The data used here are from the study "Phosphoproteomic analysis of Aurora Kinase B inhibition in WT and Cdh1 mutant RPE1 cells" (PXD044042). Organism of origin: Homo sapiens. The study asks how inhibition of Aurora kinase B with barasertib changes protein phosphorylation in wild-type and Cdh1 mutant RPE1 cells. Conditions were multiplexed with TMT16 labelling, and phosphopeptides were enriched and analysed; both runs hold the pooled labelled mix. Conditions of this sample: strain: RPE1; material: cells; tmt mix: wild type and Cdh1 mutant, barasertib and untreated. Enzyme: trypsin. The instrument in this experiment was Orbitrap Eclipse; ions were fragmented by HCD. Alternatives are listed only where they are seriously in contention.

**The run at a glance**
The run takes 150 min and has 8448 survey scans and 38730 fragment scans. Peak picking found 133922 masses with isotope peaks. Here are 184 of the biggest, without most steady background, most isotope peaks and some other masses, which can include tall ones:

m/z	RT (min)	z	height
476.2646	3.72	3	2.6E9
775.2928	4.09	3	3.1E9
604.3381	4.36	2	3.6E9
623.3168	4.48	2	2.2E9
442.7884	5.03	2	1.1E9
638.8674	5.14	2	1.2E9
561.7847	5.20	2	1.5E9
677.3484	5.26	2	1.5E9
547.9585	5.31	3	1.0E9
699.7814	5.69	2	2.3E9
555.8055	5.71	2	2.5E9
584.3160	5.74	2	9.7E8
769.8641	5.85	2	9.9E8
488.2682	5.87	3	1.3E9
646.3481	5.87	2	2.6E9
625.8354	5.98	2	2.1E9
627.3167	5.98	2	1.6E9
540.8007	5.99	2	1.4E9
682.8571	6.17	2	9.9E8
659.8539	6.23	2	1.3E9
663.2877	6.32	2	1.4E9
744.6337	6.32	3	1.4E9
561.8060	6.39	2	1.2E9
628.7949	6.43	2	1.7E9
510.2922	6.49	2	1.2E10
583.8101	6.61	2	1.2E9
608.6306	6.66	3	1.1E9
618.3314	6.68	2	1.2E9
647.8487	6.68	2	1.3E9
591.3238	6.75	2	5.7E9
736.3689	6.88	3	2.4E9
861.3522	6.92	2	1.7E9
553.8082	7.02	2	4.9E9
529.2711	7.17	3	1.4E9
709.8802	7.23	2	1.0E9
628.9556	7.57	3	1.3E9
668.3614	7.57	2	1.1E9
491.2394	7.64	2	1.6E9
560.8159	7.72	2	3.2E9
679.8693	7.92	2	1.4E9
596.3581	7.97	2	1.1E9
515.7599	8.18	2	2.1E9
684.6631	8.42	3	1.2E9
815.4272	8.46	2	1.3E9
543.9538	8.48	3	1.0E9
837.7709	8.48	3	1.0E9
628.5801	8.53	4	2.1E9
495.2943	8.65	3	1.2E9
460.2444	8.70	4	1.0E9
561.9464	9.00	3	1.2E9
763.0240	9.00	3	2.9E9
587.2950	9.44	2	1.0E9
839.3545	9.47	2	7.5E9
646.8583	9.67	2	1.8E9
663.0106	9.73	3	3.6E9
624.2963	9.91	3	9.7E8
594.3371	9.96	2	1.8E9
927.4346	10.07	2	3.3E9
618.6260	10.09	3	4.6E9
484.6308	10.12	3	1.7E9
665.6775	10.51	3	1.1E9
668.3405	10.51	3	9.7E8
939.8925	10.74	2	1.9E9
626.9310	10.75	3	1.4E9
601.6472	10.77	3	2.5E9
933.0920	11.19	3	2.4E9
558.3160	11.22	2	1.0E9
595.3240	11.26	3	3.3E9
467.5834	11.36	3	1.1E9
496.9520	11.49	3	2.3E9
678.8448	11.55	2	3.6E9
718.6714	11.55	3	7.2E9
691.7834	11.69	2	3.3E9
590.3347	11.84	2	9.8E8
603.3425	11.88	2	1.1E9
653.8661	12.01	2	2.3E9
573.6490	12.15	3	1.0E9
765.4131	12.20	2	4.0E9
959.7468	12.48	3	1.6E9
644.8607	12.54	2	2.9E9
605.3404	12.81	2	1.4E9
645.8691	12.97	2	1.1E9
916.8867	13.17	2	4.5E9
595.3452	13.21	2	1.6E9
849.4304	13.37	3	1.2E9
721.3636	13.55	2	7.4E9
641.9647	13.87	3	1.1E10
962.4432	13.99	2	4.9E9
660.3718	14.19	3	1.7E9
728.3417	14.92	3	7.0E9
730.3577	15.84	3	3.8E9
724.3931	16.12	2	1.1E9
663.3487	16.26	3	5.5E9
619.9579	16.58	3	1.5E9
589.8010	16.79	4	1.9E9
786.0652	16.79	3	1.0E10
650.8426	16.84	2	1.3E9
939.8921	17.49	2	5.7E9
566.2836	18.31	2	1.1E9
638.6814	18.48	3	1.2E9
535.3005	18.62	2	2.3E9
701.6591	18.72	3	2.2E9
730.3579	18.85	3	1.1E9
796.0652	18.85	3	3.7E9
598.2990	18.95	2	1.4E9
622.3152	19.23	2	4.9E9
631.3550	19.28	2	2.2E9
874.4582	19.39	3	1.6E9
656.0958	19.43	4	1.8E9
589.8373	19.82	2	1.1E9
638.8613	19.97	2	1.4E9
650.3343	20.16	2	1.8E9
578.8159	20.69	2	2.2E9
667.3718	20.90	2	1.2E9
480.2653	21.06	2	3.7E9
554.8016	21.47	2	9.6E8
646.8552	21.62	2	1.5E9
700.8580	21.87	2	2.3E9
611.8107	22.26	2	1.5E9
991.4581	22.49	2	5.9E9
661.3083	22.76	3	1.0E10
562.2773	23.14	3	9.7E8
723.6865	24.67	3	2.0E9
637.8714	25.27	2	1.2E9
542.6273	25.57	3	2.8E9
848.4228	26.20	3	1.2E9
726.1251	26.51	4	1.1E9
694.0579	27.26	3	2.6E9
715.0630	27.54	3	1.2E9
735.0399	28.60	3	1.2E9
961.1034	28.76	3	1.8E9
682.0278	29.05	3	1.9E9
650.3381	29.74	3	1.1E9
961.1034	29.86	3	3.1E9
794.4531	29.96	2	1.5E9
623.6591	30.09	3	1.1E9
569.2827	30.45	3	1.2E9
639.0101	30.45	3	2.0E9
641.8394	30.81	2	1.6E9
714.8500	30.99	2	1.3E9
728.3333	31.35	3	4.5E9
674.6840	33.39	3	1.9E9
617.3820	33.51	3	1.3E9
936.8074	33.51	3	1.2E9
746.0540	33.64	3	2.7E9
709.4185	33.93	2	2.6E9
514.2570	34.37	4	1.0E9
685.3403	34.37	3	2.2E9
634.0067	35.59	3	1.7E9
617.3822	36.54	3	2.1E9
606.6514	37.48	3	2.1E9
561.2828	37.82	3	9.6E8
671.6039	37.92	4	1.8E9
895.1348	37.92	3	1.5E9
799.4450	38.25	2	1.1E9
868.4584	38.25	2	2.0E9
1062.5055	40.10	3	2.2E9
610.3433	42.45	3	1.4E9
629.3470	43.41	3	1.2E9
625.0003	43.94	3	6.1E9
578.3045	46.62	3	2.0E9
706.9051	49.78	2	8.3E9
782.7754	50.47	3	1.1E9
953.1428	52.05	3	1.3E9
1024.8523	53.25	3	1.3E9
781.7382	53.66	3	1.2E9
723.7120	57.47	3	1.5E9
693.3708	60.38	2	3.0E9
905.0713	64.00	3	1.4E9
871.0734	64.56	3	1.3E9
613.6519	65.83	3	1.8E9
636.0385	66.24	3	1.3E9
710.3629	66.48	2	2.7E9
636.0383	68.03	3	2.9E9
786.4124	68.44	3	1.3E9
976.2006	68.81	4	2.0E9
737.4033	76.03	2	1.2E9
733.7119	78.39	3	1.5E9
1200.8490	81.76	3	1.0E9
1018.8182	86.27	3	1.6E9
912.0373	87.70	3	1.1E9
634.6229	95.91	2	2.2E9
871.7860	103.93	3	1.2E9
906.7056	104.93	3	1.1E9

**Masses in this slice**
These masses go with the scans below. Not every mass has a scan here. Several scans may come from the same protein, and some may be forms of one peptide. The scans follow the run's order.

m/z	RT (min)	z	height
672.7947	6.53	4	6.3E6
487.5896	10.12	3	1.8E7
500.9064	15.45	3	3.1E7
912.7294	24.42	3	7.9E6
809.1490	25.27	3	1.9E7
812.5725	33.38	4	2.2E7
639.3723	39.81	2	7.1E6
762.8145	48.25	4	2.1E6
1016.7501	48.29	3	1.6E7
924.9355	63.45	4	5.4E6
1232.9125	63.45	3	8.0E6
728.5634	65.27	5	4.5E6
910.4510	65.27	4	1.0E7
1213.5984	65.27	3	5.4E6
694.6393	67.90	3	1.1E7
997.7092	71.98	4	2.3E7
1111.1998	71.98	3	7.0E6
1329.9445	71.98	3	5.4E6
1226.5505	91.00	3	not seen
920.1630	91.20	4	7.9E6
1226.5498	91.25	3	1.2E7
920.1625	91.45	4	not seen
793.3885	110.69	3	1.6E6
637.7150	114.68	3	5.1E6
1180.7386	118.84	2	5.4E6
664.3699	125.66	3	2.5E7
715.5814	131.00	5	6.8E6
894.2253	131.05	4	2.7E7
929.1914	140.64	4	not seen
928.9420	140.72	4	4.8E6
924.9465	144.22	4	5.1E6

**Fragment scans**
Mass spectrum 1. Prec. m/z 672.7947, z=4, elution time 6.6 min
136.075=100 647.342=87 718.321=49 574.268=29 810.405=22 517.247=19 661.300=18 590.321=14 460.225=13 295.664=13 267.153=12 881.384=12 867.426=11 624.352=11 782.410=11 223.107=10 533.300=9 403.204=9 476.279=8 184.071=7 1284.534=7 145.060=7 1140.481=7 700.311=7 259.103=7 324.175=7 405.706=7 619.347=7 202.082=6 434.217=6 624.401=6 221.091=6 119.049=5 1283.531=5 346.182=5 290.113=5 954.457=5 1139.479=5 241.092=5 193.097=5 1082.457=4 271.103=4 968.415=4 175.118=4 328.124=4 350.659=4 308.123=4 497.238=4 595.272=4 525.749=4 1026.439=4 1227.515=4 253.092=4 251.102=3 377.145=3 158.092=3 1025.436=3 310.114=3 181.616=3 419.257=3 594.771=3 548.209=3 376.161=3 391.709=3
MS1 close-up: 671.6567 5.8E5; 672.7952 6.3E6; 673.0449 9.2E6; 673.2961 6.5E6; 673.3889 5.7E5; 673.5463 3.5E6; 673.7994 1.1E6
Potential peptides:
1) (tmtpro)-GGGGGGYGSGGSSYGSGGGSYGSGGGGGGGR [99%]
Ion assignments: imm(Y) (136.08), b6 (647.34), y10 (718.32), y8 (574.27), b7 (810.41), y7 (517.25), y9 (661.30), b5 (590.32), y6 (460.23), y11 (881.38), b8 (867.43), a7 (782.41), int SY-CO (223.11), b4 (533.30), y5 (403.20), b3 (476.28), int GSG-H2O (184.07), y17 13C (1284.53), int GS (145.06), y10-H2O (700.31), int GSGG (259.10), a6 (619.35), int GSG (202.08), int GY (221.09), y17 (1283.53), y4 (346.18), int YGS-H2O (290.11), b9 (954.46), y15 (1139.48), int GY-CO (193.10), y14 (1082.46), y12 (968.42), y1 (175.12), y10-H2O^2 (350.66), int YGS (308.12), y13 13C (1026.44), int SY (251.10), y1-NH3 (158.09), y13 (1025.44), b2 (419.26)

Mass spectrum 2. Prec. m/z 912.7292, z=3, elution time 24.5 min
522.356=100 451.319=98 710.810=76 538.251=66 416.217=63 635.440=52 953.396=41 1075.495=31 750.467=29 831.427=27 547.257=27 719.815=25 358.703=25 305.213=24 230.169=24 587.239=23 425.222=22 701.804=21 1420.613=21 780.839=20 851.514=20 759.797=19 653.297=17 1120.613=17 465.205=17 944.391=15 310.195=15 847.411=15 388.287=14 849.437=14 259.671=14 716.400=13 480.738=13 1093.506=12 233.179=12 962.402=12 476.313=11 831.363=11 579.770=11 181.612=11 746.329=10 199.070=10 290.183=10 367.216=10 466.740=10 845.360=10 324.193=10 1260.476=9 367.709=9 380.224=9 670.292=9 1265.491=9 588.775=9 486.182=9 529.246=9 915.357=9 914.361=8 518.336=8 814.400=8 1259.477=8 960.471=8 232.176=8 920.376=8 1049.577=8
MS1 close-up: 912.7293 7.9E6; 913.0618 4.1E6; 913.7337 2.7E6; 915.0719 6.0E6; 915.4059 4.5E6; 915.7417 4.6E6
Potential peptides:
1) (tmtpro)-GRES(ph)DEDTEDAS(ph)ETDLAK(tmtpro) [95%]
Ion assignments: y2 (522.36), y1 (451.32), b10-H3PO4^2 (710.81), b7-H3PO4^2 (538.25), b5-H3PO4^2 (416.22), y3 (635.44), y14-NH3^2 (953.40), b7-H3PO4 (1075.50), y4 (750.47), b5-H3PO4 (831.43), b4-H3PO4^2 (358.70), cleaved tag (305.21), b7^2 (587.24), b10-H3PO4 (1420.61), y5 (851.51), b10^2 (759.80), b9-H3PO4^2 (653.30), y8-H3PO4 (1120.61), b5^2 (465.21), b2^2 (259.67), b4-H3PO4 (716.40), b6-H3PO4^2 (480.74), y12-NH3^2 (831.36), b11-H3PO4^2 (746.33), b3^2 (324.19), b8-H3PO4^2 (588.78), b2 (518.34), b6-H3PO4 (960.47), y7-H3PO4 (1049.58)

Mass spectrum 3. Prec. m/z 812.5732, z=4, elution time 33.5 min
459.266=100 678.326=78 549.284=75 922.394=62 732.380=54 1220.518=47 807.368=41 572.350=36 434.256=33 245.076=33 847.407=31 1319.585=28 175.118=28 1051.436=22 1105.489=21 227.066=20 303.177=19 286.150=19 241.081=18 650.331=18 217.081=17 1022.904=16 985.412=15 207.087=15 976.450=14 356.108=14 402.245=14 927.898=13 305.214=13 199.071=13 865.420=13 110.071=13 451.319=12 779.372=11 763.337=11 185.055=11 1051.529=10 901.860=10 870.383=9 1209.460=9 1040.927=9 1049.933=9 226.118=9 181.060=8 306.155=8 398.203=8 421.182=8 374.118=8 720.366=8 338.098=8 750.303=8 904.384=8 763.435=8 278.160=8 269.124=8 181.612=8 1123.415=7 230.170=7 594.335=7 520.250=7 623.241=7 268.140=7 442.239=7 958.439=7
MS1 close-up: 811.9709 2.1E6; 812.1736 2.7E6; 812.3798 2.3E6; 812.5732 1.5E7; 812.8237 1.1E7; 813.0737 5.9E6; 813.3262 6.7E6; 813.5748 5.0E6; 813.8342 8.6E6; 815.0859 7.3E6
Potential peptides:
1) (tmtpro)-EDEEDEEDDDVS(ph)HVDEEDC(cam)LGVQR [99%]
Ion assignments: y4 (459.27), b3 (678.33), b2 (549.28), b5 (922.39), y6 (732.38), y10 (1220.52), b4 (807.37), y5 (572.35), b1 (434.26), int DE (245.08), y7 (847.41), y11 (1319.59), y1 (175.12), b6 (1051.44), y9 (1105.49), int DE-H2O (227.07), y2 (303.18), y2-NH3 (286.15), a3 (650.33), int DE-CO (217.08), b15-H3PO4^2 (1022.90), y17-H3PO4^2 (985.41), y8 (976.45), int DEE-H2O (356.11), y3 (402.25), y16-H3PO4^2 (927.90), cleaved tag (305.21), imm(H) (110.07), a4 (779.37), y13-H3PO4^2 (763.34), y15-H3PO4^2 (870.38), b18-H3PO4^2 (1209.46), y18-H3PO4^2 (1049.93), int DEE (374.12), b5-H2O (904.38), y4-NH3 (442.24), y8-H2O (958.44)

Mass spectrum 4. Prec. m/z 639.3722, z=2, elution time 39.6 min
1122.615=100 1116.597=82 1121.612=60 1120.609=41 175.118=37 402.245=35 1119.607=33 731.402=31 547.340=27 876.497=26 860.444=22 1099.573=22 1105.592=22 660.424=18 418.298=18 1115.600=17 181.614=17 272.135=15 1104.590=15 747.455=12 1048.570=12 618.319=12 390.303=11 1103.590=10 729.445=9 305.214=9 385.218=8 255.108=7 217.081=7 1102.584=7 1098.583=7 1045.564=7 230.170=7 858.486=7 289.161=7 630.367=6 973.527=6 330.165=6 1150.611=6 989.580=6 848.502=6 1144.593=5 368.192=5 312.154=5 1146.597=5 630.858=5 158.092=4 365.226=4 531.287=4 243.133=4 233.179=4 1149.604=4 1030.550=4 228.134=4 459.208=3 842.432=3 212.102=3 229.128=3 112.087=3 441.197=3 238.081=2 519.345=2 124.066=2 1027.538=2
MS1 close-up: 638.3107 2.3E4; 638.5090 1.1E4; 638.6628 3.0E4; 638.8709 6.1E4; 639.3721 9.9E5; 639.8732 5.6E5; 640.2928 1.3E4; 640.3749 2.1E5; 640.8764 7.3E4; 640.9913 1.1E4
Potential peptides:
1) (tmtpro)-IEISELNR [99%]
Ion assignments: y1 (175.12), y3 (402.25), y6 (731.40), b2 (547.34), b5 (876.50), y7 (860.44), b3 (660.42), b1 (418.30), y2-NH3 (272.14), b4 (747.46), y5 (618.32), a1 (390.30), b4-H2O (729.45), cleaved tag (305.21), y3-NH3 (385.22), b5-H2O (858.49), y2 (289.16), p-H2O^2 (630.37), int EIS (330.17), b6 (989.58), a5 (848.50), int EIS-H2O (312.15), p-NH3^2 (630.86), y1-NH3 (158.09), y4 (531.29), int EISE (459.21), y7-H2O (842.43), imm(R-NH3) (112.09), a2 (519.35)

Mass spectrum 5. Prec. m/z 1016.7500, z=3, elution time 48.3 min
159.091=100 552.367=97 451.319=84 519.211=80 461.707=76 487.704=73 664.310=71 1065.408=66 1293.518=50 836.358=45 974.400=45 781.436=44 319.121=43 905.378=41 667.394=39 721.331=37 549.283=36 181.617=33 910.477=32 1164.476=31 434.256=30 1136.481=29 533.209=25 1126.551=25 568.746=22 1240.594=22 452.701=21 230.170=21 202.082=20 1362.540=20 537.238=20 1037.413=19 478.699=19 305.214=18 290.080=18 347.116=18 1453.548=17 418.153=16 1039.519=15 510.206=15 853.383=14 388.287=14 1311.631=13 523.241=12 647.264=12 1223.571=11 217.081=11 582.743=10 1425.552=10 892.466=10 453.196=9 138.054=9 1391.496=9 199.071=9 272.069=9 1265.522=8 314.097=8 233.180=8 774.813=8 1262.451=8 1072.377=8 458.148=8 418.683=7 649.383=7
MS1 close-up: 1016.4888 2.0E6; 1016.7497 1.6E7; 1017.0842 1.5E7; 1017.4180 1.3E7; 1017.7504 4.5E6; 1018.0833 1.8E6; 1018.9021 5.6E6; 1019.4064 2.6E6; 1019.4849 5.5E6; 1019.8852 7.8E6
Potential peptides:
1) (tmtpro)-EDDGDS(ph)C(cam)VEC(cam)WANSEENDTK(tmtpro) [99%]
Ion assignments: imm(W) (159.09), y2 (552.37), y1 (451.32), b3 (664.31), b7-H3PO4 (1065.41), b9-H3PO4 (1293.52), b5 (836.36), y4 (781.44), int C(cam)W-CO (319.12), b6-H3PO4 (905.38), y3 (667.39), b4 (721.33), b2 (549.28), y5 (910.48), b1 (434.26), y7 (1126.55), y8 (1240.59), int NS (202.08), cleaved tag (305.21), int EC(cam) (290.08), int C(cam)W (347.12), b10-H3PO4 (1453.55), int C(cam)WA (418.15), y6 (1039.52), y9 (1311.63), y8-NH3 (1223.57), int SE (217.08), y5-H2O (892.47), b9 (1391.50), int SE-H2O (199.07), int EC(cam)-H2O (272.07), b8 (1262.45), y3-H2O (649.38)

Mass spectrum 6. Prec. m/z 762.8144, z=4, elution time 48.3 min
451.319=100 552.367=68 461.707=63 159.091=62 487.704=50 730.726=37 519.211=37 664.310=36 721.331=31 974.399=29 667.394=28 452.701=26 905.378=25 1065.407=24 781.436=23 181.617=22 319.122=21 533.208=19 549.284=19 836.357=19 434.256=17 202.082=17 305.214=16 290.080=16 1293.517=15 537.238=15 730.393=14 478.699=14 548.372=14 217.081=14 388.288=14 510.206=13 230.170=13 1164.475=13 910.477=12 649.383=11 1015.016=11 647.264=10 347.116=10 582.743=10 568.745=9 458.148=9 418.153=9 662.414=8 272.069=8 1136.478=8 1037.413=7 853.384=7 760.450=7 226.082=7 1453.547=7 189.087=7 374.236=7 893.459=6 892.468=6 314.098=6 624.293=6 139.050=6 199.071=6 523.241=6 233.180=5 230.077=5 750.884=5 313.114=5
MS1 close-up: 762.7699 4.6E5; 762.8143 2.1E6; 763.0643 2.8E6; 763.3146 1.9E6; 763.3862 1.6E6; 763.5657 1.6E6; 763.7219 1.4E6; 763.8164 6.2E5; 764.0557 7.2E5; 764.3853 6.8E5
Same neutral mass as scan 5, in a different charge state and at about the same time. Recurring here: scan 5's b3, b4, b5, y1, y2, y3, y4 and y5.
Potential peptides:
1) (tmtpro)-EDDGDS(ph)C(cam)VEC(cam)WANSEENDTK(tmtpro) [99%]
Ion assignments: y1 (451.32), y2 (552.37), imm(W) (159.09), b3 (664.31), b4 (721.33), y3 (667.39), b6-H3PO4 (905.38), b7-H3PO4 (1065.41), y4 (781.44), int C(cam)W-CO (319.12), b2 (549.28), b5 (836.36), b1 (434.26), int NS (202.08), cleaved tag (305.21), int EC(cam) (290.08), b9-H3PO4 (1293.52), int SE (217.08), y5 (910.48), y3-H2O (649.38), int C(cam)W (347.12), int C(cam)WA (418.15), int EC(cam)-H2O (272.07), b10-H3PO4 (1453.55), int SE-CO (189.09), y5-NH3 (893.46), y5-H2O (892.47), int SE-H2O (199.07), int ND (230.08)

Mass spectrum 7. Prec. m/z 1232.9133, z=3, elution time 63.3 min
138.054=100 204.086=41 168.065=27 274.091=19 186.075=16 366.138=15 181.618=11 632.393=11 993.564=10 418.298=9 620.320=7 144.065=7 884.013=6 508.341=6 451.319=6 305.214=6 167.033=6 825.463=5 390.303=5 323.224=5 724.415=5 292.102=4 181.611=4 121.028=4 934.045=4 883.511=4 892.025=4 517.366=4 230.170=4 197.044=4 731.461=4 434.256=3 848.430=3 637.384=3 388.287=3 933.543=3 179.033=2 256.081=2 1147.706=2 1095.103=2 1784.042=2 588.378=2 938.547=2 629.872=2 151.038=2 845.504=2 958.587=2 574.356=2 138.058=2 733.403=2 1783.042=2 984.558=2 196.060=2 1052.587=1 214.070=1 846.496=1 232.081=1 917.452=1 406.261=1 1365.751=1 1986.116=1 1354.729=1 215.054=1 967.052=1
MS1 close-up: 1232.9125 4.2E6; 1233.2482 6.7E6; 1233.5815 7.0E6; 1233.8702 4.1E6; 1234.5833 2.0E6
Potential peptides:
1) (tmtpro)-IVDVN(HexNAc4Hex5NeuAc1)LTSEGK(tmtpro) [90%]
Ion assignments: HexNAc fragment (138.05), HexNAc (204.09), HexNAc-2H2O (168.07), NeuAc-H2O (274.09), HexNAc-H2O (186.08), HexHexNAc (366.14), b3 (632.39), Y1^2 (993.56), b1 (418.30), HexNAc fragment (144.07), y2 (508.34), y1 (451.32), cleaved tag (305.21), y5 (825.46), a1 (390.30), y4 (724.42), NeuAc (292.10), Y0^2 (892.03), b2 (517.37), b4 (731.46), y3 (637.38), Y2^2 (1095.10), Y0 13C (1784.04), y6 (938.55), b5 (845.50), b6 (958.59), Y0 (1783.04), y7 (1052.59), y10 (1365.75), Y1 (1986.12)

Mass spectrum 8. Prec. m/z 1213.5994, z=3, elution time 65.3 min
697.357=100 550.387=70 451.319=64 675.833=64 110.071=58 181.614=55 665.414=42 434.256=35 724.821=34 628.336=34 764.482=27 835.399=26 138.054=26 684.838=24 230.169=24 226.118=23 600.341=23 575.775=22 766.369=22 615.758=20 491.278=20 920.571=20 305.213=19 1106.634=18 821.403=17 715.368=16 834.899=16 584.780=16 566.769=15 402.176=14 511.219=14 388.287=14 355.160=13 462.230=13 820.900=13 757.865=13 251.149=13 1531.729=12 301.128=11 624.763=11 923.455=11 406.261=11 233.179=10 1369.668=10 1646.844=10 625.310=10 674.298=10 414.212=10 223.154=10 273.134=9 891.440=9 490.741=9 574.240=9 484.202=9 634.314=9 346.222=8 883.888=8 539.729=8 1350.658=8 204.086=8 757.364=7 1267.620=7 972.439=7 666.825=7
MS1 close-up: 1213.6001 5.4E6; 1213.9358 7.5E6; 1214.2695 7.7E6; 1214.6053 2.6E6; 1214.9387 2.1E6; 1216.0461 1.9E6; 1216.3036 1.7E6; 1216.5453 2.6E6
Potential peptides:
1) (tmtpro)-EGHS(ph)PEGSTVTYHLLGPQEEGEGVVDVK(tmtpro) [95%]
Ion assignments: b4-H3PO4 (697.36), y2 (550.39), y1 (451.32), imm(H) (110.07), y3 (665.41), b1 (434.26), b11-H2O^2 (724.82), b3 (628.34), y4 (764.48), b13-H3PO4^2 13C (835.40), b11-H3PO4^2 (684.84), int PQ (226.12), a3 (600.34), b12-H3PO4^2 (766.37), b2 (491.28), y6 (920.57), cleaved tag (305.21), y8 (1106.63), b13-H3PO4^2 (834.90), b9-H3PO4^2 (584.78), int TYH (402.18), b6^2 (511.22), int PQE (355.16), b6-H3PO4^2 (462.23), int HL (251.15), b12-H3PO4 (1531.73), int YH (301.13), b9-H2O^2 (624.76), b6-H3PO4 (923.46), a1 (406.26), y13 (1646.84), b10-H2O^2 (674.30), int YHL (414.21), int HL-CO (223.15), int YH-CO (273.13), b14-H3PO4^2 (891.44), b7-H3PO4^2 (490.74), b8-H2O^2 (574.24), int PQEE (484.20), b10-H3PO4^2 (634.31), b13^2 (883.89), b7^2 (539.73), b10-H3PO4 (1267.62)

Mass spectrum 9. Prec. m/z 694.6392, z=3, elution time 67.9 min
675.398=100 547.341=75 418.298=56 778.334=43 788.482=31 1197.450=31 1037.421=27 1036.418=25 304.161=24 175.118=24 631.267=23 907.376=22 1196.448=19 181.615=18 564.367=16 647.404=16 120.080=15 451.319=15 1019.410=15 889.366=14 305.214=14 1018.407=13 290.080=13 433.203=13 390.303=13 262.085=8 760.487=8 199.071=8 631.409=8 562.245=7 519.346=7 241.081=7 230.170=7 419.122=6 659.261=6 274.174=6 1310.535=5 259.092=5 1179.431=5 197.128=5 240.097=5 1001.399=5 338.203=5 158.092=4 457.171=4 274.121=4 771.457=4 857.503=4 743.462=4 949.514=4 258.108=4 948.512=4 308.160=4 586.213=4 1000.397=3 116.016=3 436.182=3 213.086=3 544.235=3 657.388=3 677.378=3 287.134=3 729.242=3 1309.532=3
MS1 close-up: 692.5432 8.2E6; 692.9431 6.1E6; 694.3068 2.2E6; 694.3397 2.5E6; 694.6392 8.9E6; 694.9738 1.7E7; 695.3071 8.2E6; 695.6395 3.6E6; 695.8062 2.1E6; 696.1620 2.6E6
Potential peptides:
1) (tmtpro)-LEQLC(cam)EEFS(ph)EEER [99%]
Ion assignments: b3 (675.40), b2 (547.34), b1 (418.30), y6-H3PO4 (778.33), b4 (788.48), y8-H3PO4 13C (1037.42), y8-H3PO4 (1036.42), y2 (304.16), y1 (175.12), y5-H3PO4 (631.27), y7-H3PO4 (907.38), y9-H3PO4 (1196.45), a3 (647.40), imm(F) (120.08), cleaved tag (305.21), int C(cam)E (290.08), y3 (433.20), a1 (390.30), int C(cam)E-CO (262.09), a4 (760.49), y4 (562.25), a2 (519.35), int EE-H2O (241.08), int C(cam)EE (419.12), int EE (259.09), int EQ-H2O (240.10), y1-NH3 (158.09), int LC(cam) (274.12), b4-NH3 (771.46), b5 13C (949.51), int EQ (258.11), b5 (948.51), y4-H2O (544.24), b3-H2O (657.39), y2-NH3 (287.13), y5 (729.24), y10-H3PO4 (1309.53)

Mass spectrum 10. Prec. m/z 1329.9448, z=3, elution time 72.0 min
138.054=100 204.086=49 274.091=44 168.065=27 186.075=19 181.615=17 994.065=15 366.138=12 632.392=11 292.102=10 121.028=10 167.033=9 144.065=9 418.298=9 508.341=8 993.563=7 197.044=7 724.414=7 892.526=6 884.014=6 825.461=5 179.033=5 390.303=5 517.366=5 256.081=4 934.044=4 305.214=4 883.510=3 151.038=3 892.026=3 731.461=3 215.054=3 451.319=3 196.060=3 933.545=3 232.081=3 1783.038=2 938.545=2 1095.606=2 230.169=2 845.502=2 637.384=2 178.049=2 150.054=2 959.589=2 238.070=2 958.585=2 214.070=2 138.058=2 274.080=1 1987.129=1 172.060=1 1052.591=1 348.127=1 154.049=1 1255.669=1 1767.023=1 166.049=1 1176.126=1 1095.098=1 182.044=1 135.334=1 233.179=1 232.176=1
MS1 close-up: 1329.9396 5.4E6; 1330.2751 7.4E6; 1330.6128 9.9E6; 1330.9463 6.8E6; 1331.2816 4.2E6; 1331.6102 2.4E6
Potential peptides:
1) (tmtpro)-IVDVN(HexNAc4Hex5NeuAc2)LTSEGK(tmtpro) [90%]
Ion assignments: HexNAc fragment (138.05), HexNAc (204.09), NeuAc-H2O (274.09), HexNAc-2H2O (168.07), HexNAc-H2O (186.08), Y1^2 13C (994.07), HexHexNAc (366.14), b3 (632.39), NeuAc (292.10), HexNAc fragment (144.07), b1 (418.30), y2 (508.34), Y1^2 (993.56), y4 (724.41), Y0^2 13C (892.53), y5 (825.46), a1 (390.30), b2 (517.37), cleaved tag (305.21), Y0^2 (892.03), b4 (731.46), y1 (451.32), Y0 (1783.04), y6 (938.55), Y2^2 13C (1095.61), b5 (845.50), y3 (637.38), b6 13C (959.59), b6 (958.59), y7 (1052.59), Y3^2 (1176.13), Y2^2 (1095.10)

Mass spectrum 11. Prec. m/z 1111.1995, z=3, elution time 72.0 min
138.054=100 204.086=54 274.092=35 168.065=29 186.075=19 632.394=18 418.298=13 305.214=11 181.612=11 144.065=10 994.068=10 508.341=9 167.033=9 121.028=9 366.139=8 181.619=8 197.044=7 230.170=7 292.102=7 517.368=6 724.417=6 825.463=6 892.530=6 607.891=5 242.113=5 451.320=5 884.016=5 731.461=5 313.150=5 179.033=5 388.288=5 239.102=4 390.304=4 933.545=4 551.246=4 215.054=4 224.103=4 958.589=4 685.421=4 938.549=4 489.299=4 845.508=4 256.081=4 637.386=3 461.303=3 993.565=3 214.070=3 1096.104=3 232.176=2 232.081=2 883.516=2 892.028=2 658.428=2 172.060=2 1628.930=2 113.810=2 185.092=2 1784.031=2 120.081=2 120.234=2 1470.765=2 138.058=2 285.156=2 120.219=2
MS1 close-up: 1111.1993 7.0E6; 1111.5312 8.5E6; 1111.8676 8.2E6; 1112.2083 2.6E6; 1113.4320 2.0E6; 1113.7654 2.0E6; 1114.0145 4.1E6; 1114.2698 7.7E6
Potential peptides:
1) (tmtpro)-IVDVN(HexNAc3Hex4NeuAc1)LTSEGK(tmtpro) [90%]
Ion assignments: HexNAc fragment (138.05), HexNAc (204.09), NeuAc-H2O (274.09), HexNAc-2H2O (168.07), HexNAc-H2O (186.08), b3 (632.39), b1 (418.30), cleaved tag (305.21), HexNAc fragment (144.07), y2 (508.34), HexHexNAc (366.14), NeuAc (292.10), b2 (517.37), y4 (724.42), y5 (825.46), y1 (451.32), b4 (731.46), a1 (390.30), b6 (958.59), y6 (938.55), b5 (845.51), y3 (637.39), Y1^2 (993.57), Y0^2 (892.03)

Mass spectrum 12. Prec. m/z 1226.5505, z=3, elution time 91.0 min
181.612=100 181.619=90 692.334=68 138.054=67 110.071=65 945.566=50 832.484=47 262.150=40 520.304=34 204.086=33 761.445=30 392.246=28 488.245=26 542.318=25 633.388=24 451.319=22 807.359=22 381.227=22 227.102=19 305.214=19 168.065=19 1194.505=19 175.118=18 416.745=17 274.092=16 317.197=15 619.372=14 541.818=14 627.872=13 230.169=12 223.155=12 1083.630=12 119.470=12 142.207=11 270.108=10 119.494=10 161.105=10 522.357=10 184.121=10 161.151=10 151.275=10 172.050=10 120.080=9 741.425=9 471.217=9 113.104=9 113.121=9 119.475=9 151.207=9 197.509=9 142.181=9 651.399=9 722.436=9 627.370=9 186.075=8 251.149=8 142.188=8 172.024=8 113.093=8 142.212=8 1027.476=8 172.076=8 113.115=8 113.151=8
Potential peptides:
1) (tmtpro)-SQLQALHIGLDS(ph)SSIGS(ph)GPGDAEADDGFPESR [20%]
2) (tmtpro)-SQLQALHIGLDSS(ph)SIGS(ph)GPGDAEADDGFPESR [15%]
3) (tmtpro)-SQLQALHIGLDS(ph)S(ph)SIGSGPGDAEADDGFPESR [15%]
4) (tmtpro)-SQLQALHIGLDSSS(ph)IGS(ph)GPGDAEADDGFPESR [15%]
Too few site-determining ions to place the modification firmly.
Ion assignments (top candidate): y6 (692.33), imm(H) (110.07), b6 (945.57), b5 (832.48), y2 (262.15), b2 (520.30), b4 (761.45), b1 (392.25), y4 (488.25), b3 (633.39), y7 (807.36), cleaved tag (305.21), y1 (175.12), b7^2 (541.82), int PGD (270.11), imm(F) (120.08), y4-NH3 (471.22)

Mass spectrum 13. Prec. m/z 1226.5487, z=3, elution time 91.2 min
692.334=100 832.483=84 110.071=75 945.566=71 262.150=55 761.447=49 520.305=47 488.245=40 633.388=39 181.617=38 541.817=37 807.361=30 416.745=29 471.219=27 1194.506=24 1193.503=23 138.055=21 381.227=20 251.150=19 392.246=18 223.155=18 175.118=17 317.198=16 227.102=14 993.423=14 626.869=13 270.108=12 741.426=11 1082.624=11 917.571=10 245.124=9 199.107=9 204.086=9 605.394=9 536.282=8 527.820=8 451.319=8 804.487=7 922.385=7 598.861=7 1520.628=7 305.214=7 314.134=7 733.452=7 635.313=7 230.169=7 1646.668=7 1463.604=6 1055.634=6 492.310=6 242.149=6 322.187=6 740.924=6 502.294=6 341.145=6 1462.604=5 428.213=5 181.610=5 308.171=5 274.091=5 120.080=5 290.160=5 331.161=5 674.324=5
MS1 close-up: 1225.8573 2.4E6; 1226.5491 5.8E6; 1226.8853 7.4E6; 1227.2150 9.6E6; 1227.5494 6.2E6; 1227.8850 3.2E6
Potential peptides:
1) (tmtpro)-SQLQALHIGLDS(ph)S(ph)SIGSGPGDAEADDGFPESR [20%]
2) (tmtpro)-SQLQALHIGLDS(ph)SSIGS(ph)GPGDAEADDGFPESR [20%]
3) (tmtpro)-SQLQALHIGLDS(ph)SS(ph)IGSGPGDAEADDGFPESR [15%]
4) (tmtpro)-SQLQALHIGLDSS(ph)SIGS(ph)GPGDAEADDGFPESR [15%]
Too few site-determining ions to place the modification firmly.
Ion assignments (top candidate): y6 (692.33), b5 (832.48), imm(H) (110.07), b6 (945.57), y2 (262.15), b4 (761.45), b2 (520.31), y4 (488.25), b3 (633.39), b7^2 (541.82), y7 (807.36), y4-NH3 (471.22), y11 13C (1194.51), y11 (1193.50), int LH (251.15), b1 (392.25), int LH-CO (223.16), y1 (175.12), int PE (227.10), y9 (993.42), b9^2 (626.87), int PGD (270.11), b7 (1082.62), a6 (917.57), y2-NH3 (245.12), int PE-CO (199.11), a3 (605.39), a5 (804.49), y8 (922.39), cleaved tag (305.21), int PES (314.13), a4 (733.45), y5 (635.31), y14 13C (1463.60), a2 (492.31), int QL (242.15), int ALH (322.19), b11^2 (740.92), b2-H2O (502.29), int PGDA (341.15), y14 (1462.60), int HIG (308.17), imm(F) (120.08), y6-H2O (674.32)

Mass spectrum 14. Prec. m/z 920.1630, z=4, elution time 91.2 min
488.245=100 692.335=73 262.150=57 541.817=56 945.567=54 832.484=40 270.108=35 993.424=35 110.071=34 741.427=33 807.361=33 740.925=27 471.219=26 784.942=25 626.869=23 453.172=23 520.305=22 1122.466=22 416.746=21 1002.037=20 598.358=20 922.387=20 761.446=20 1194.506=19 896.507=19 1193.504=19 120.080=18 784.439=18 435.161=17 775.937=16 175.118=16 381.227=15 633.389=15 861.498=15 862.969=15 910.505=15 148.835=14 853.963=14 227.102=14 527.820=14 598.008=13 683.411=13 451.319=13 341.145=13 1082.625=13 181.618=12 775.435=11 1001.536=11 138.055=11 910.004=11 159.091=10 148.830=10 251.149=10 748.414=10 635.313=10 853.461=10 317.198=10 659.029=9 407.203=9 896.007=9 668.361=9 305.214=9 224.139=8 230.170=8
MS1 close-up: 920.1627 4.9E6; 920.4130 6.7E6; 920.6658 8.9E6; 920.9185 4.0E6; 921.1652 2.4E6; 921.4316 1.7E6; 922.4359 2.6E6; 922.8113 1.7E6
Potential peptides:
1) (tmtpro)-SQLQALHIGLDS(ph)SSIGS(ph)GPGDAEADDGFPESR [20%]
2) (tmtpro)-SQLQALHIGLDSSS(ph)IGS(ph)GPGDAEADDGFPESR [15%]
3) (tmtpro)-SQLQALHIGLDS(ph)SS(ph)IGSGPGDAEADDGFPESR [15%]
4) (tmtpro)-SQLQALHIGLDSS(ph)SIGS(ph)GPGDAEADDGFPESR [15%]
Too few site-determining ions to place the modification firmly.
Ion assignments (top candidate): y4 (488.25), y6 (692.34), y2 (262.15), b7^2 (541.82), b6 (945.57), b5 (832.48), int PGD (270.11), y9 (993.42), imm(H) (110.07), b11^2 13C (741.43), y7 (807.36), b11^2 (740.93), y4-NH3 (471.22), b9^2 (626.87), b2 (520.31), y10 (1122.47), b8^2 (598.36), y8 (922.39), b4 (761.45), y11 13C (1194.51), y11 (1193.50), imm(F) (120.08), b12-H3PO4^2 13C (775.94), y1 (175.12), b3 (633.39), int PE (227.10), b10^2 (683.41), int PGDA (341.15), b7 (1082.63), b12-H3PO4^2 (775.44), int LH (251.15), y5 (635.31), cleaved tag (305.21)

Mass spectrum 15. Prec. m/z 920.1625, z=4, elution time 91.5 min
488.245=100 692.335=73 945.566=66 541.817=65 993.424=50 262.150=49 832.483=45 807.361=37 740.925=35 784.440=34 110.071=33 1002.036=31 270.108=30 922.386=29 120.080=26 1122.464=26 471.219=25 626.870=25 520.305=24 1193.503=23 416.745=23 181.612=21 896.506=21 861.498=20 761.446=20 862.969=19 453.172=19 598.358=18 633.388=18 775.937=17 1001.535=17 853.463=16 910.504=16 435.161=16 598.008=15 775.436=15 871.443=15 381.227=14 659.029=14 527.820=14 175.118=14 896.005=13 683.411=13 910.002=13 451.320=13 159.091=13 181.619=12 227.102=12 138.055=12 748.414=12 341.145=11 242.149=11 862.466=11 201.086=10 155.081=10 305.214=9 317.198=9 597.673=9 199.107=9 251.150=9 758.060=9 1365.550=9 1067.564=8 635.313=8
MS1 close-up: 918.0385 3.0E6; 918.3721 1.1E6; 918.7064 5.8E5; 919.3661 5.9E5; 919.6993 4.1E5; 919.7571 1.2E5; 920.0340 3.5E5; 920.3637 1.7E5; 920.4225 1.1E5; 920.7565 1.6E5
Potential peptides:
1) (tmtpro)-SQLQALHIGLDSSS(ph)IGS(ph)GPGDAEADDGFPESR [35%]
2) (tmtpro)-SQLQALHIGLDSS(ph)SIGS(ph)GPGDAEADDGFPESR [30%]
3) (tmtpro)-SQLQALHIGLDS(ph)SSIGS(ph)GPGDAEADDGFPESR [25%]
Too few site-determining ions to place the modification firmly.
Ion assignments (top candidate): y4 (488.25), y6 (692.34), b6 (945.57), b7^2 (541.82), y9 (993.42), y2 (262.15), b5 (832.48), y7 (807.36), b11^2 (740.93), b12^2 (784.44), imm(H) (110.07), int PGD (270.11), y8 (922.39), imm(F) (120.08), y10 (1122.46), y4-NH3 (471.22), b9^2 (626.87), b2 (520.31), y11 (1193.50), b4 (761.45), b14-H3PO4^2 13C (862.97), b8^2 (598.36), b3 (633.39), b12-H2O^2 13C (775.94), b12-H2O^2 (775.44), y1 (175.12), b10^2 (683.41), int PE (227.10), int PGDA (341.15), int QL (242.15), b14-H3PO4^2 (862.47), int AE (201.09), int GP (155.08), cleaved tag (305.21), int PE-CO (199.11), int LH (251.15), y13 (1365.55), y5 (635.31)

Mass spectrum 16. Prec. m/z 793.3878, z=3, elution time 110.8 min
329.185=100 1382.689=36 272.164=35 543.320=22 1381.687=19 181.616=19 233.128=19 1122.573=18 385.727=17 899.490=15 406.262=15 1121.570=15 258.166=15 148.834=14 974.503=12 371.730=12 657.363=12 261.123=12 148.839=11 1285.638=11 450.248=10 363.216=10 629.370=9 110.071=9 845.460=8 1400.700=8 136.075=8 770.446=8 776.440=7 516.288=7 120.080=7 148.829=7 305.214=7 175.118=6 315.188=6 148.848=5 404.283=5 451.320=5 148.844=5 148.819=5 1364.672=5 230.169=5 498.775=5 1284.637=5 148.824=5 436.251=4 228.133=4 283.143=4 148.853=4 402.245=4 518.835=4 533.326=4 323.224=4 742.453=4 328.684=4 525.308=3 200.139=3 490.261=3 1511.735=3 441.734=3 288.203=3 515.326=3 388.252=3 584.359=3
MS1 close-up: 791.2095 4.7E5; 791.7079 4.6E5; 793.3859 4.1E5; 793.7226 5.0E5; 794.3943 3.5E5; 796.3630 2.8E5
Potential peptides:
1) (tmtpro)-THNLEPYFES(ph)FINNLR [99%]
Ion assignments: b3^2 (329.19), b2^2 (272.16), b2 (543.32), y11-H3PO4 (1381.69), int PY-CO (233.13), y9-H3PO4 13C (1122.57), b4^2 (385.73), b5 (899.49), b1 (406.26), y9-H3PO4 (1121.57), y8-H3PO4 (974.50), b3 (657.36), int PY (261.12), b5^2 (450.25), y5 (629.37), imm(H) (110.07), y7-H3PO4 (845.46), imm(Y) (136.08), b4 (770.45), y6 (776.44), y4 (516.29), imm(F) (120.08), cleaved tag (305.21), y1 (175.12), y5^2 (315.19), b6^2 (498.78), y10-H3PO4 (1284.64), int NL (228.13), y3 (402.25), a4 (742.45), b2-H2O (525.31), int NL-CO (200.14), b6-NH3^2 (490.26), b5-NH3^2 (441.73), y2 (288.20), a2 (515.33)

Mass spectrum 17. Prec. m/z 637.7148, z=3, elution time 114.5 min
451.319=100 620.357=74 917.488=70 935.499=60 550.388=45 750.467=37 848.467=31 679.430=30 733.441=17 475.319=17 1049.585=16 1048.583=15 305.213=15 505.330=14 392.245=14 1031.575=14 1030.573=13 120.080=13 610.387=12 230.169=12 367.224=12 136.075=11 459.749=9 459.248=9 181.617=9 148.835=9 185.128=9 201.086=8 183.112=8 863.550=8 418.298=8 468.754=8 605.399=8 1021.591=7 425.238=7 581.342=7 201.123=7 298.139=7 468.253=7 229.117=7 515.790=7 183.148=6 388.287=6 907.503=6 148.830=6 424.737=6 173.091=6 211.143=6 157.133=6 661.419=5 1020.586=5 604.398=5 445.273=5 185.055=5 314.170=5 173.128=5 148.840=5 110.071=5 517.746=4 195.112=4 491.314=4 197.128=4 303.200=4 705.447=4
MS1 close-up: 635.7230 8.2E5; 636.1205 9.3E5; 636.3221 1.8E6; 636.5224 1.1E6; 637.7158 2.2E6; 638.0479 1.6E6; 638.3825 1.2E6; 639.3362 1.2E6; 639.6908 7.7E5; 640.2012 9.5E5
Potential peptides:
1) (tmtpro)-SLDLDSIIAEVK(tmtpro) [99%]
Ion assignments: y1 (451.32), b3 (620.36), b6-H2O (917.49), b6 (935.50), y2 (550.39), y4 (750.47), b5 (848.47), y3 (679.43), b4 (733.44), b7 13C (1049.59), b7 (1048.58), cleaved tag (305.21), b2 (505.33), b1 (392.25), b7-H2O 13C (1031.58), b7-H2O (1030.57), y4-NH3^2 (367.22), int IA (185.13), int AE (201.09), int SI-H2O (183.11), y5 (863.55), y8-NH3^2 (581.34), int SI (201.12), int LD (229.12), a6 (907.50), int AE-CO (173.09), int IA-CO (157.13), y3-H2O (661.42), a7 (1020.59), int IAE (314.17), int SI-CO (173.13), a4 (705.45)

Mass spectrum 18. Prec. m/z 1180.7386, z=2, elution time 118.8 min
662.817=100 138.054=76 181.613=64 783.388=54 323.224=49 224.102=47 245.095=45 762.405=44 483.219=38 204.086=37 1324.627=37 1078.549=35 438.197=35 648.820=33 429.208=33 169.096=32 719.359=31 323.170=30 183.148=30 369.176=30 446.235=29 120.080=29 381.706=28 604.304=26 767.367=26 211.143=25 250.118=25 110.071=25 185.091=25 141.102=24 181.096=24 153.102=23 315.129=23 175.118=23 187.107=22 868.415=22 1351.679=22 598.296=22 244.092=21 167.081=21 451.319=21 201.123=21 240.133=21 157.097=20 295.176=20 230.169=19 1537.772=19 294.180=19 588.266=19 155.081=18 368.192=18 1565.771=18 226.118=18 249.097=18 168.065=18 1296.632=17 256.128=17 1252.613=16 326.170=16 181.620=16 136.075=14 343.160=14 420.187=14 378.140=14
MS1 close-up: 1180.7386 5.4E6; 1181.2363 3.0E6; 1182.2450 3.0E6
Potential peptides: no confident match

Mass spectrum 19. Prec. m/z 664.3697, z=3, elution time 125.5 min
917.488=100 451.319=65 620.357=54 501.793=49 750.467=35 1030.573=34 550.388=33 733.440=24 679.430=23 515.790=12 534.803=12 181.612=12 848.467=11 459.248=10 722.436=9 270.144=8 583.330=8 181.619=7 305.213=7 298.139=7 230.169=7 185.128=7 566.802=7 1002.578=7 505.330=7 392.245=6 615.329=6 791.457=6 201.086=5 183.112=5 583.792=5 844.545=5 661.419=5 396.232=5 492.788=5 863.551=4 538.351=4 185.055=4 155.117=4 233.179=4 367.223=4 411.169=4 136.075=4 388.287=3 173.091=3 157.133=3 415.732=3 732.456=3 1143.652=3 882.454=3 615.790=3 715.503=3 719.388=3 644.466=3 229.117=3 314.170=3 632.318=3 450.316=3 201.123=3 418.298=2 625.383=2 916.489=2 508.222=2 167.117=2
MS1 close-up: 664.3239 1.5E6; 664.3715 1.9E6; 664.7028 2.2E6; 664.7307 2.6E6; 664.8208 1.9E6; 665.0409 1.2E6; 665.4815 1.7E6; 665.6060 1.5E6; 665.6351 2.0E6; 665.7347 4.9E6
Compared with scan 17, this peptide measures about 79.96 Da heavier. The peaks in common include that scan's b3, b4, b5, y1, y2, y3, y4 and y5.
Potential peptides:
1) (tmtpro)-SLDLDS(ph)IIAEVK(tmtpro) [99%]
Ion assignments: b6-H3PO4 (917.49), y1 (451.32), b3 (620.36), y4 (750.47), b7-H3PO4 (1030.57), y2 (550.39), b4 (733.44), y3 (679.43), b5 (848.47), cleaved tag (305.21), int IA (185.13), b2 (505.33), b1 (392.25), int AE (201.09), y3-H2O (661.42), y5 (863.55), y4-NH3^2 (367.22), int AE-CO (173.09), int IA-CO (157.13), y4-H2O (732.46), int LD (229.12), int IAE (314.17), int LD-CO (201.12)

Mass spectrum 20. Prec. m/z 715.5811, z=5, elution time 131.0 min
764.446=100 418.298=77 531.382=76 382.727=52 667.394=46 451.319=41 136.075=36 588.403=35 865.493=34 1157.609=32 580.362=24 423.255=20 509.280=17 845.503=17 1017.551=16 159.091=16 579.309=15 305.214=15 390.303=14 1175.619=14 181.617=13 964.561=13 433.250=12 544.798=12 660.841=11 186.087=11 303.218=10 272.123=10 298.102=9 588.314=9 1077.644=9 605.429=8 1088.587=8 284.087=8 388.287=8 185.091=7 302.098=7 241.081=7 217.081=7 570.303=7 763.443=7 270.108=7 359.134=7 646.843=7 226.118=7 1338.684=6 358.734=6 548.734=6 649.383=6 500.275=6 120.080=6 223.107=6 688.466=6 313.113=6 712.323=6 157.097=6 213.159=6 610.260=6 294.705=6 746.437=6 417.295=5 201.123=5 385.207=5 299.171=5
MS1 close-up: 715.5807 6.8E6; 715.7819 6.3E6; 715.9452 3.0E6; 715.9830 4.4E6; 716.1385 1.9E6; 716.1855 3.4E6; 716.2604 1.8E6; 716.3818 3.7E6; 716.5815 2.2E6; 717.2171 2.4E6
Potential peptides:
1) (tmtpro)-ILGQEGDASYLASEISTWDGVIVTPSEK(tmtpro) [99%]
Ion assignments: y4 (764.45), b1 (418.30), b2 (531.38), y4^2 (382.73), y3 (667.39), y1 (451.32), imm(Y) (136.08), b3 (588.40), y5 (865.49), b9-H2O (1157.61), y2 (580.36), b5 (845.50), b7 (1017.55), imm(W) (159.09), cleaved tag (305.21), a1 (390.30), b9 (1175.62), y6 (964.56), y5^2 (433.25), int GQ (186.09), int DGV (272.12), y7 (1077.64), b8 (1088.59), int EGD-H2O (284.09), int PS (185.09), int EGD (302.10), int SE (217.08), int WDG (359.13), b10 (1338.68), y3-H2O (649.38), int GV (157.10), int VI (213.16), y4-H2O (746.44), int IS (201.12), int DGVI (385.21), int LGQ (299.17)

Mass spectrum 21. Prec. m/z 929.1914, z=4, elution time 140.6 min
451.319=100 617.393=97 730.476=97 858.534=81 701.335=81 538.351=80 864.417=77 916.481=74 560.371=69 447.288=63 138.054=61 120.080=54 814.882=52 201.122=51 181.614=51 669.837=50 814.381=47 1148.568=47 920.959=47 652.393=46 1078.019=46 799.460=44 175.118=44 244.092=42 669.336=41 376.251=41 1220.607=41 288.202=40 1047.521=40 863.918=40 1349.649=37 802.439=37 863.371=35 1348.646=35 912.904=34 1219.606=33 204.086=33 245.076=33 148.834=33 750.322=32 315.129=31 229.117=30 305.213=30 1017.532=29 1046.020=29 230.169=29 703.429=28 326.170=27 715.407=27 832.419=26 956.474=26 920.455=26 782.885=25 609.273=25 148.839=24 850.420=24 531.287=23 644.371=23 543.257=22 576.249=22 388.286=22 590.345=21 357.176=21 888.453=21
Potential peptides:
1) (tmtpro)-S(ph)FNNHRPM(ox)DPEVIAQDIEATMNSALNELR via the M+1 peak [98%]
Ion assignments: b9-H3PO4^2 (701.34), b12-H3PO4^2 13C (864.42), y8 (916.48), imm(F) (120.08), b11-H3PO4^2 13C (814.88), b11-H3PO4^2 (814.38), y10 (1148.57), b13-H3PO4^2 13C (920.96), y1 (175.12), y11 13C (1220.61), y2 (288.20), y9 (1047.52), b12-H3PO4^2 (863.92), y12 13C (1349.65), y7 (802.44), b11^2 (863.37), y12 (1348.65), b12^2 (912.90), y11 (1219.61), b9^2 (750.32), int AQD (315.13), cleaved tag (305.21), int PEV (326.17), y6 (715.41), b13-H3PO4^2 (920.46), y4 (531.29), y5 (644.37), int QDI (357.18)

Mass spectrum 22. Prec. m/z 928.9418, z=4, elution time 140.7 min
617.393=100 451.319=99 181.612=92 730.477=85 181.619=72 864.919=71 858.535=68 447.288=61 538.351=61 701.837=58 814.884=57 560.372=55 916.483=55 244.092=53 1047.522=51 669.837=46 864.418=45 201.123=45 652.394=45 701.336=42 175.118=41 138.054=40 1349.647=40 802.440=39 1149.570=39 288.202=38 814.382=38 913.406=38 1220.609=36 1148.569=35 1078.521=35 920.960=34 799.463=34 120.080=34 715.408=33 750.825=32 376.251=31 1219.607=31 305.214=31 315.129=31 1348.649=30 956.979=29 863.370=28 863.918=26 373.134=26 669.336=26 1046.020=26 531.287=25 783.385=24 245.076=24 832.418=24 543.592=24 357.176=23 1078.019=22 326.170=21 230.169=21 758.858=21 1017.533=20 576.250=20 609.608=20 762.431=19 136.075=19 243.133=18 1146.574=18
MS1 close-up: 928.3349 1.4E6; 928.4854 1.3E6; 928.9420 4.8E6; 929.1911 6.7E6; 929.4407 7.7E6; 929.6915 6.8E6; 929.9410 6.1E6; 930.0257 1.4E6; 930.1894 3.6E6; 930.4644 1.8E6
Potential peptides:
1) (tmtpro)-S(ph)FNNHRPM(ox)DPEVIAQDIEATMNSALNELR [90%]
Ion assignments: b12-H3PO4^2 13C2 (864.92), b9-H3PO4^2 13C (701.84), b11-H3PO4^2 13C (814.88), y8 (916.48), y9 (1047.52), b12-H3PO4^2 13C (864.42), b9-H3PO4^2 (701.34), y1 (175.12), y12 13C (1349.65), y7 (802.44), y10 13C (1149.57), y2 (288.20), b11-H3PO4^2 (814.38), y11 13C (1220.61), y10 (1148.57), imm(F) (120.08), y6 (715.41), y11 (1219.61), cleaved tag (305.21), int AQD (315.13), y12 (1348.65), b11^2 (863.37), b12-H3PO4^2 (863.92), y4 (531.29), int QDI (357.18), int PEV (326.17)

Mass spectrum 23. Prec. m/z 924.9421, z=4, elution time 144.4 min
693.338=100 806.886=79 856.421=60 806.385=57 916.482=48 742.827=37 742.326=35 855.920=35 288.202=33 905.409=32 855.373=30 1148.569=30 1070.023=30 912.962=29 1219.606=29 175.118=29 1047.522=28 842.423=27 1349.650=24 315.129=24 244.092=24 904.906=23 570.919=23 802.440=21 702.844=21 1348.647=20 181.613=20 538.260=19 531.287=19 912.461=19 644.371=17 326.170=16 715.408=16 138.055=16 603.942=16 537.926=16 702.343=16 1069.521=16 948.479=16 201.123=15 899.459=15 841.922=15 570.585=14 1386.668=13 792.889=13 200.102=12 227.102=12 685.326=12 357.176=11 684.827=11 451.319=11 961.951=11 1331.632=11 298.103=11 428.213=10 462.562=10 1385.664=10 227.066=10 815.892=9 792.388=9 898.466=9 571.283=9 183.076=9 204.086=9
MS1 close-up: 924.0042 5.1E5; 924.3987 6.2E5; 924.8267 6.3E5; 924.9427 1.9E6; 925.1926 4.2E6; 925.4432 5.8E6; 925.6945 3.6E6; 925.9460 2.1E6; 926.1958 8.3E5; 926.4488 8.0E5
Relative to scan 22, this peptide measures about 16.00 Da lighter. The peaks in common include that scan's y4, y6, y7, y8, y9, y10, y11 and y12. Shifted by that mass, divided by the ion's charge: that scan's b11^2 to 855.37.
Potential peptides:
1) (tmtpro)-S(ph)FNNHRPMDPEVIAQDIEATMNSALNELR [99%]
Ion assignments: b9-H3PO4^2 (693.34), b11-H3PO4^2 13C (806.89), b12-H3PO4^2 13C (856.42), b11-H3PO4^2 (806.39), y8 (916.48), b9^2 13C (742.83), b9^2 (742.33), b12-H3PO4^2 (855.92), y2 (288.20), b12^2 13C (905.41), b11^2 (855.37), y10 (1148.57), b16-H3PO4^2 13C (1070.02), b13-H3PO4^2 13C (912.96), y11 (1219.61), y1 (175.12), y9 (1047.52), y12 13C (1349.65), int AQD (315.13), int QD (244.09), b12^2 (904.91), b11^3 13C (570.92), y7 (802.44), y12 (1348.65), y4 (531.29), b13-H3PO4^2 (912.46), y5 (644.37), int PEV (326.17), y6 (715.41), b16-H3PO4^2 (1069.52), y8-NH3 (899.46), b11^3 (570.59), b9-H3PO4 13C (1386.67), int AQ (200.10), int PE (227.10), int QDI (357.18), y12-NH3 (1331.63), int IAQD (428.21), b9-H3PO4 (1385.66), y8-H2O (898.47)

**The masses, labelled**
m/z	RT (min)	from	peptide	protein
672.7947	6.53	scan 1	(tmtpro)-GGGGGGYGSGGSSYGSGGGSYGSGGGGGGGR	KRT1 (or a close relative), a contaminant
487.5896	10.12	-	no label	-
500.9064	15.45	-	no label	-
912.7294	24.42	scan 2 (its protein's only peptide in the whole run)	(tmtpro)-GRES(ph)DEDTEDAS(ph)ETDLAK(tmtpro)	SUDS3 (rests on one peptide)
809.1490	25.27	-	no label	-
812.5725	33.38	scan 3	(tmtpro)-EDEEDEEDDDVS(ph)HVDEEDC(cam)LGVQR	PEX14
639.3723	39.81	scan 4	(tmtpro)-IEISELNR	KRT1 (or a close relative), a contaminant
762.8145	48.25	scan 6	(tmtpro)-EDDGDS(ph)C(cam)VEC(cam)WANSEENDTK(tmtpro)	GGNBP2
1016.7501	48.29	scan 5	(tmtpro)-EDDGDS(ph)C(cam)VEC(cam)WANSEENDTK(tmtpro)	GGNBP2
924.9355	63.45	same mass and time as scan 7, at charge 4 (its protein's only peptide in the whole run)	(tmtpro)-IVDVN(HexNAc4Hex5NeuAc1)LTSEGK(tmtpro)	TM9SF3 (rests on one peptide)
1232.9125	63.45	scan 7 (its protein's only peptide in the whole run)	(tmtpro)-IVDVN(HexNAc4Hex5NeuAc1)LTSEGK(tmtpro)	TM9SF3 (rests on one peptide)
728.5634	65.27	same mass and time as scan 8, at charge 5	(tmtpro)-EGHS(ph)PEGSTVTYHLLGPQEEGEGVVDVK(tmtpro)	PEX14
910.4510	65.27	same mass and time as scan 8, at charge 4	(tmtpro)-EGHS(ph)PEGSTVTYHLLGPQEEGEGVVDVK(tmtpro)	PEX14
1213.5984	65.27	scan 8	(tmtpro)-EGHS(ph)PEGSTVTYHLLGPQEEGEGVVDVK(tmtpro)	PEX14
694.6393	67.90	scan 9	(tmtpro)-LEQLC(cam)EEFS(ph)EEER	GGNBP2
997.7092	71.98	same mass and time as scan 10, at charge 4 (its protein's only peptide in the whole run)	(tmtpro)-IVDVN(HexNAc4Hex5NeuAc2)LTSEGK(tmtpro)	TM9SF3 (rests on one peptide)
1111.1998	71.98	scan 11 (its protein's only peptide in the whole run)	(tmtpro)-IVDVN(HexNAc3Hex4NeuAc1)LTSEGK(tmtpro)	TM9SF3 (rests on one peptide)
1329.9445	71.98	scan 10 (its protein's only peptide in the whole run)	(tmtpro)-IVDVN(HexNAc4Hex5NeuAc2)LTSEGK(tmtpro)	TM9SF3 (rests on one peptide)
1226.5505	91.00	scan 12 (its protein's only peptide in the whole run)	(tmtpro)-SQLQALHIGLDS(ph)SSIGS(ph)GPGDAEADDGFPESR (only a guess)	ROCK2, if the peptide is right (rests on one peptide)
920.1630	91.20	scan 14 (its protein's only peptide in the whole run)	(tmtpro)-SQLQALHIGLDS(ph)SSIGS(ph)GPGDAEADDGFPESR (only a guess)	ROCK2, if the peptide is right (rests on one peptide)
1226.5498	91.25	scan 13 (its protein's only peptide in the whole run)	(tmtpro)-SQLQALHIGLDS(ph)S(ph)SIGSGPGDAEADDGFPESR (only a guess)	ROCK2, if the peptide is right (rests on one peptide)
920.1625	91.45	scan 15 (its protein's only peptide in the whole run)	(tmtpro)-SQLQALHIGLDSSS(ph)IGS(ph)GPGDAEADDGFPESR (site uncertain)	ROCK2 (rests on one peptide)
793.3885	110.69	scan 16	(tmtpro)-THNLEPYFES(ph)FINNLR	KRT1 (or a close relative), a contaminant
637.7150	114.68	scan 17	(tmtpro)-SLDLDSIIAEVK(tmtpro)	KRT1 (or a close relative), a contaminant
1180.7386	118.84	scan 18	no label	-
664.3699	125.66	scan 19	(tmtpro)-SLDLDS(ph)IIAEVK(tmtpro)	KRT1 (or a close relative), a contaminant
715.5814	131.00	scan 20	(tmtpro)-ILGQEGDASYLASEISTWDGVIVTPSEK(tmtpro)	ILF2
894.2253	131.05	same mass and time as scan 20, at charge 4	(tmtpro)-ILGQEGDASYLASEISTWDGVIVTPSEK(tmtpro)	ILF2
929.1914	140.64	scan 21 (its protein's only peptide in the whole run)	(tmtpro)-S(ph)FNNHRPM(ox)DPEVIAQDIEATMNSALNELR via the M+1 peak	SRGAP2 (rests on one peptide)
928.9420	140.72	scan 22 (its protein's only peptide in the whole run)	(tmtpro)-S(ph)FNNHRPM(ox)DPEVIAQDIEATMNSALNELR	SRGAP2 (rests on one peptide)
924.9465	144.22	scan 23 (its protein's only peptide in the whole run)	(tmtpro)-S(ph)FNNHRPMDPEVIAQDIEATMNSALNELR	SRGAP2 (rests on one peptide)

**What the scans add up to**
- Scans 1, 4, 16, 17 and 19: 4 peptides of Keratin, type II cytoskeletal 1 (KRT1, P04264), a common contaminant. These scans cover residues 224-239, 344-355, 396-403 and 519-549 of its 644 residues. 1 of the peptides could also come from a close relative.
- Scans 3 and 8: 2 peptides of Peroxisomal membrane protein PEX14 (PEX14, O75381). These scans cover residues 279-306 and 324-347 of its 377 residues.
- Scans 5, 6 and 9: 2 peptides of Gametogenetin-binding protein 2 (GGNBP2, Q9H3C7). These scans cover residues 352-364 and 510-529 of its 697 residues.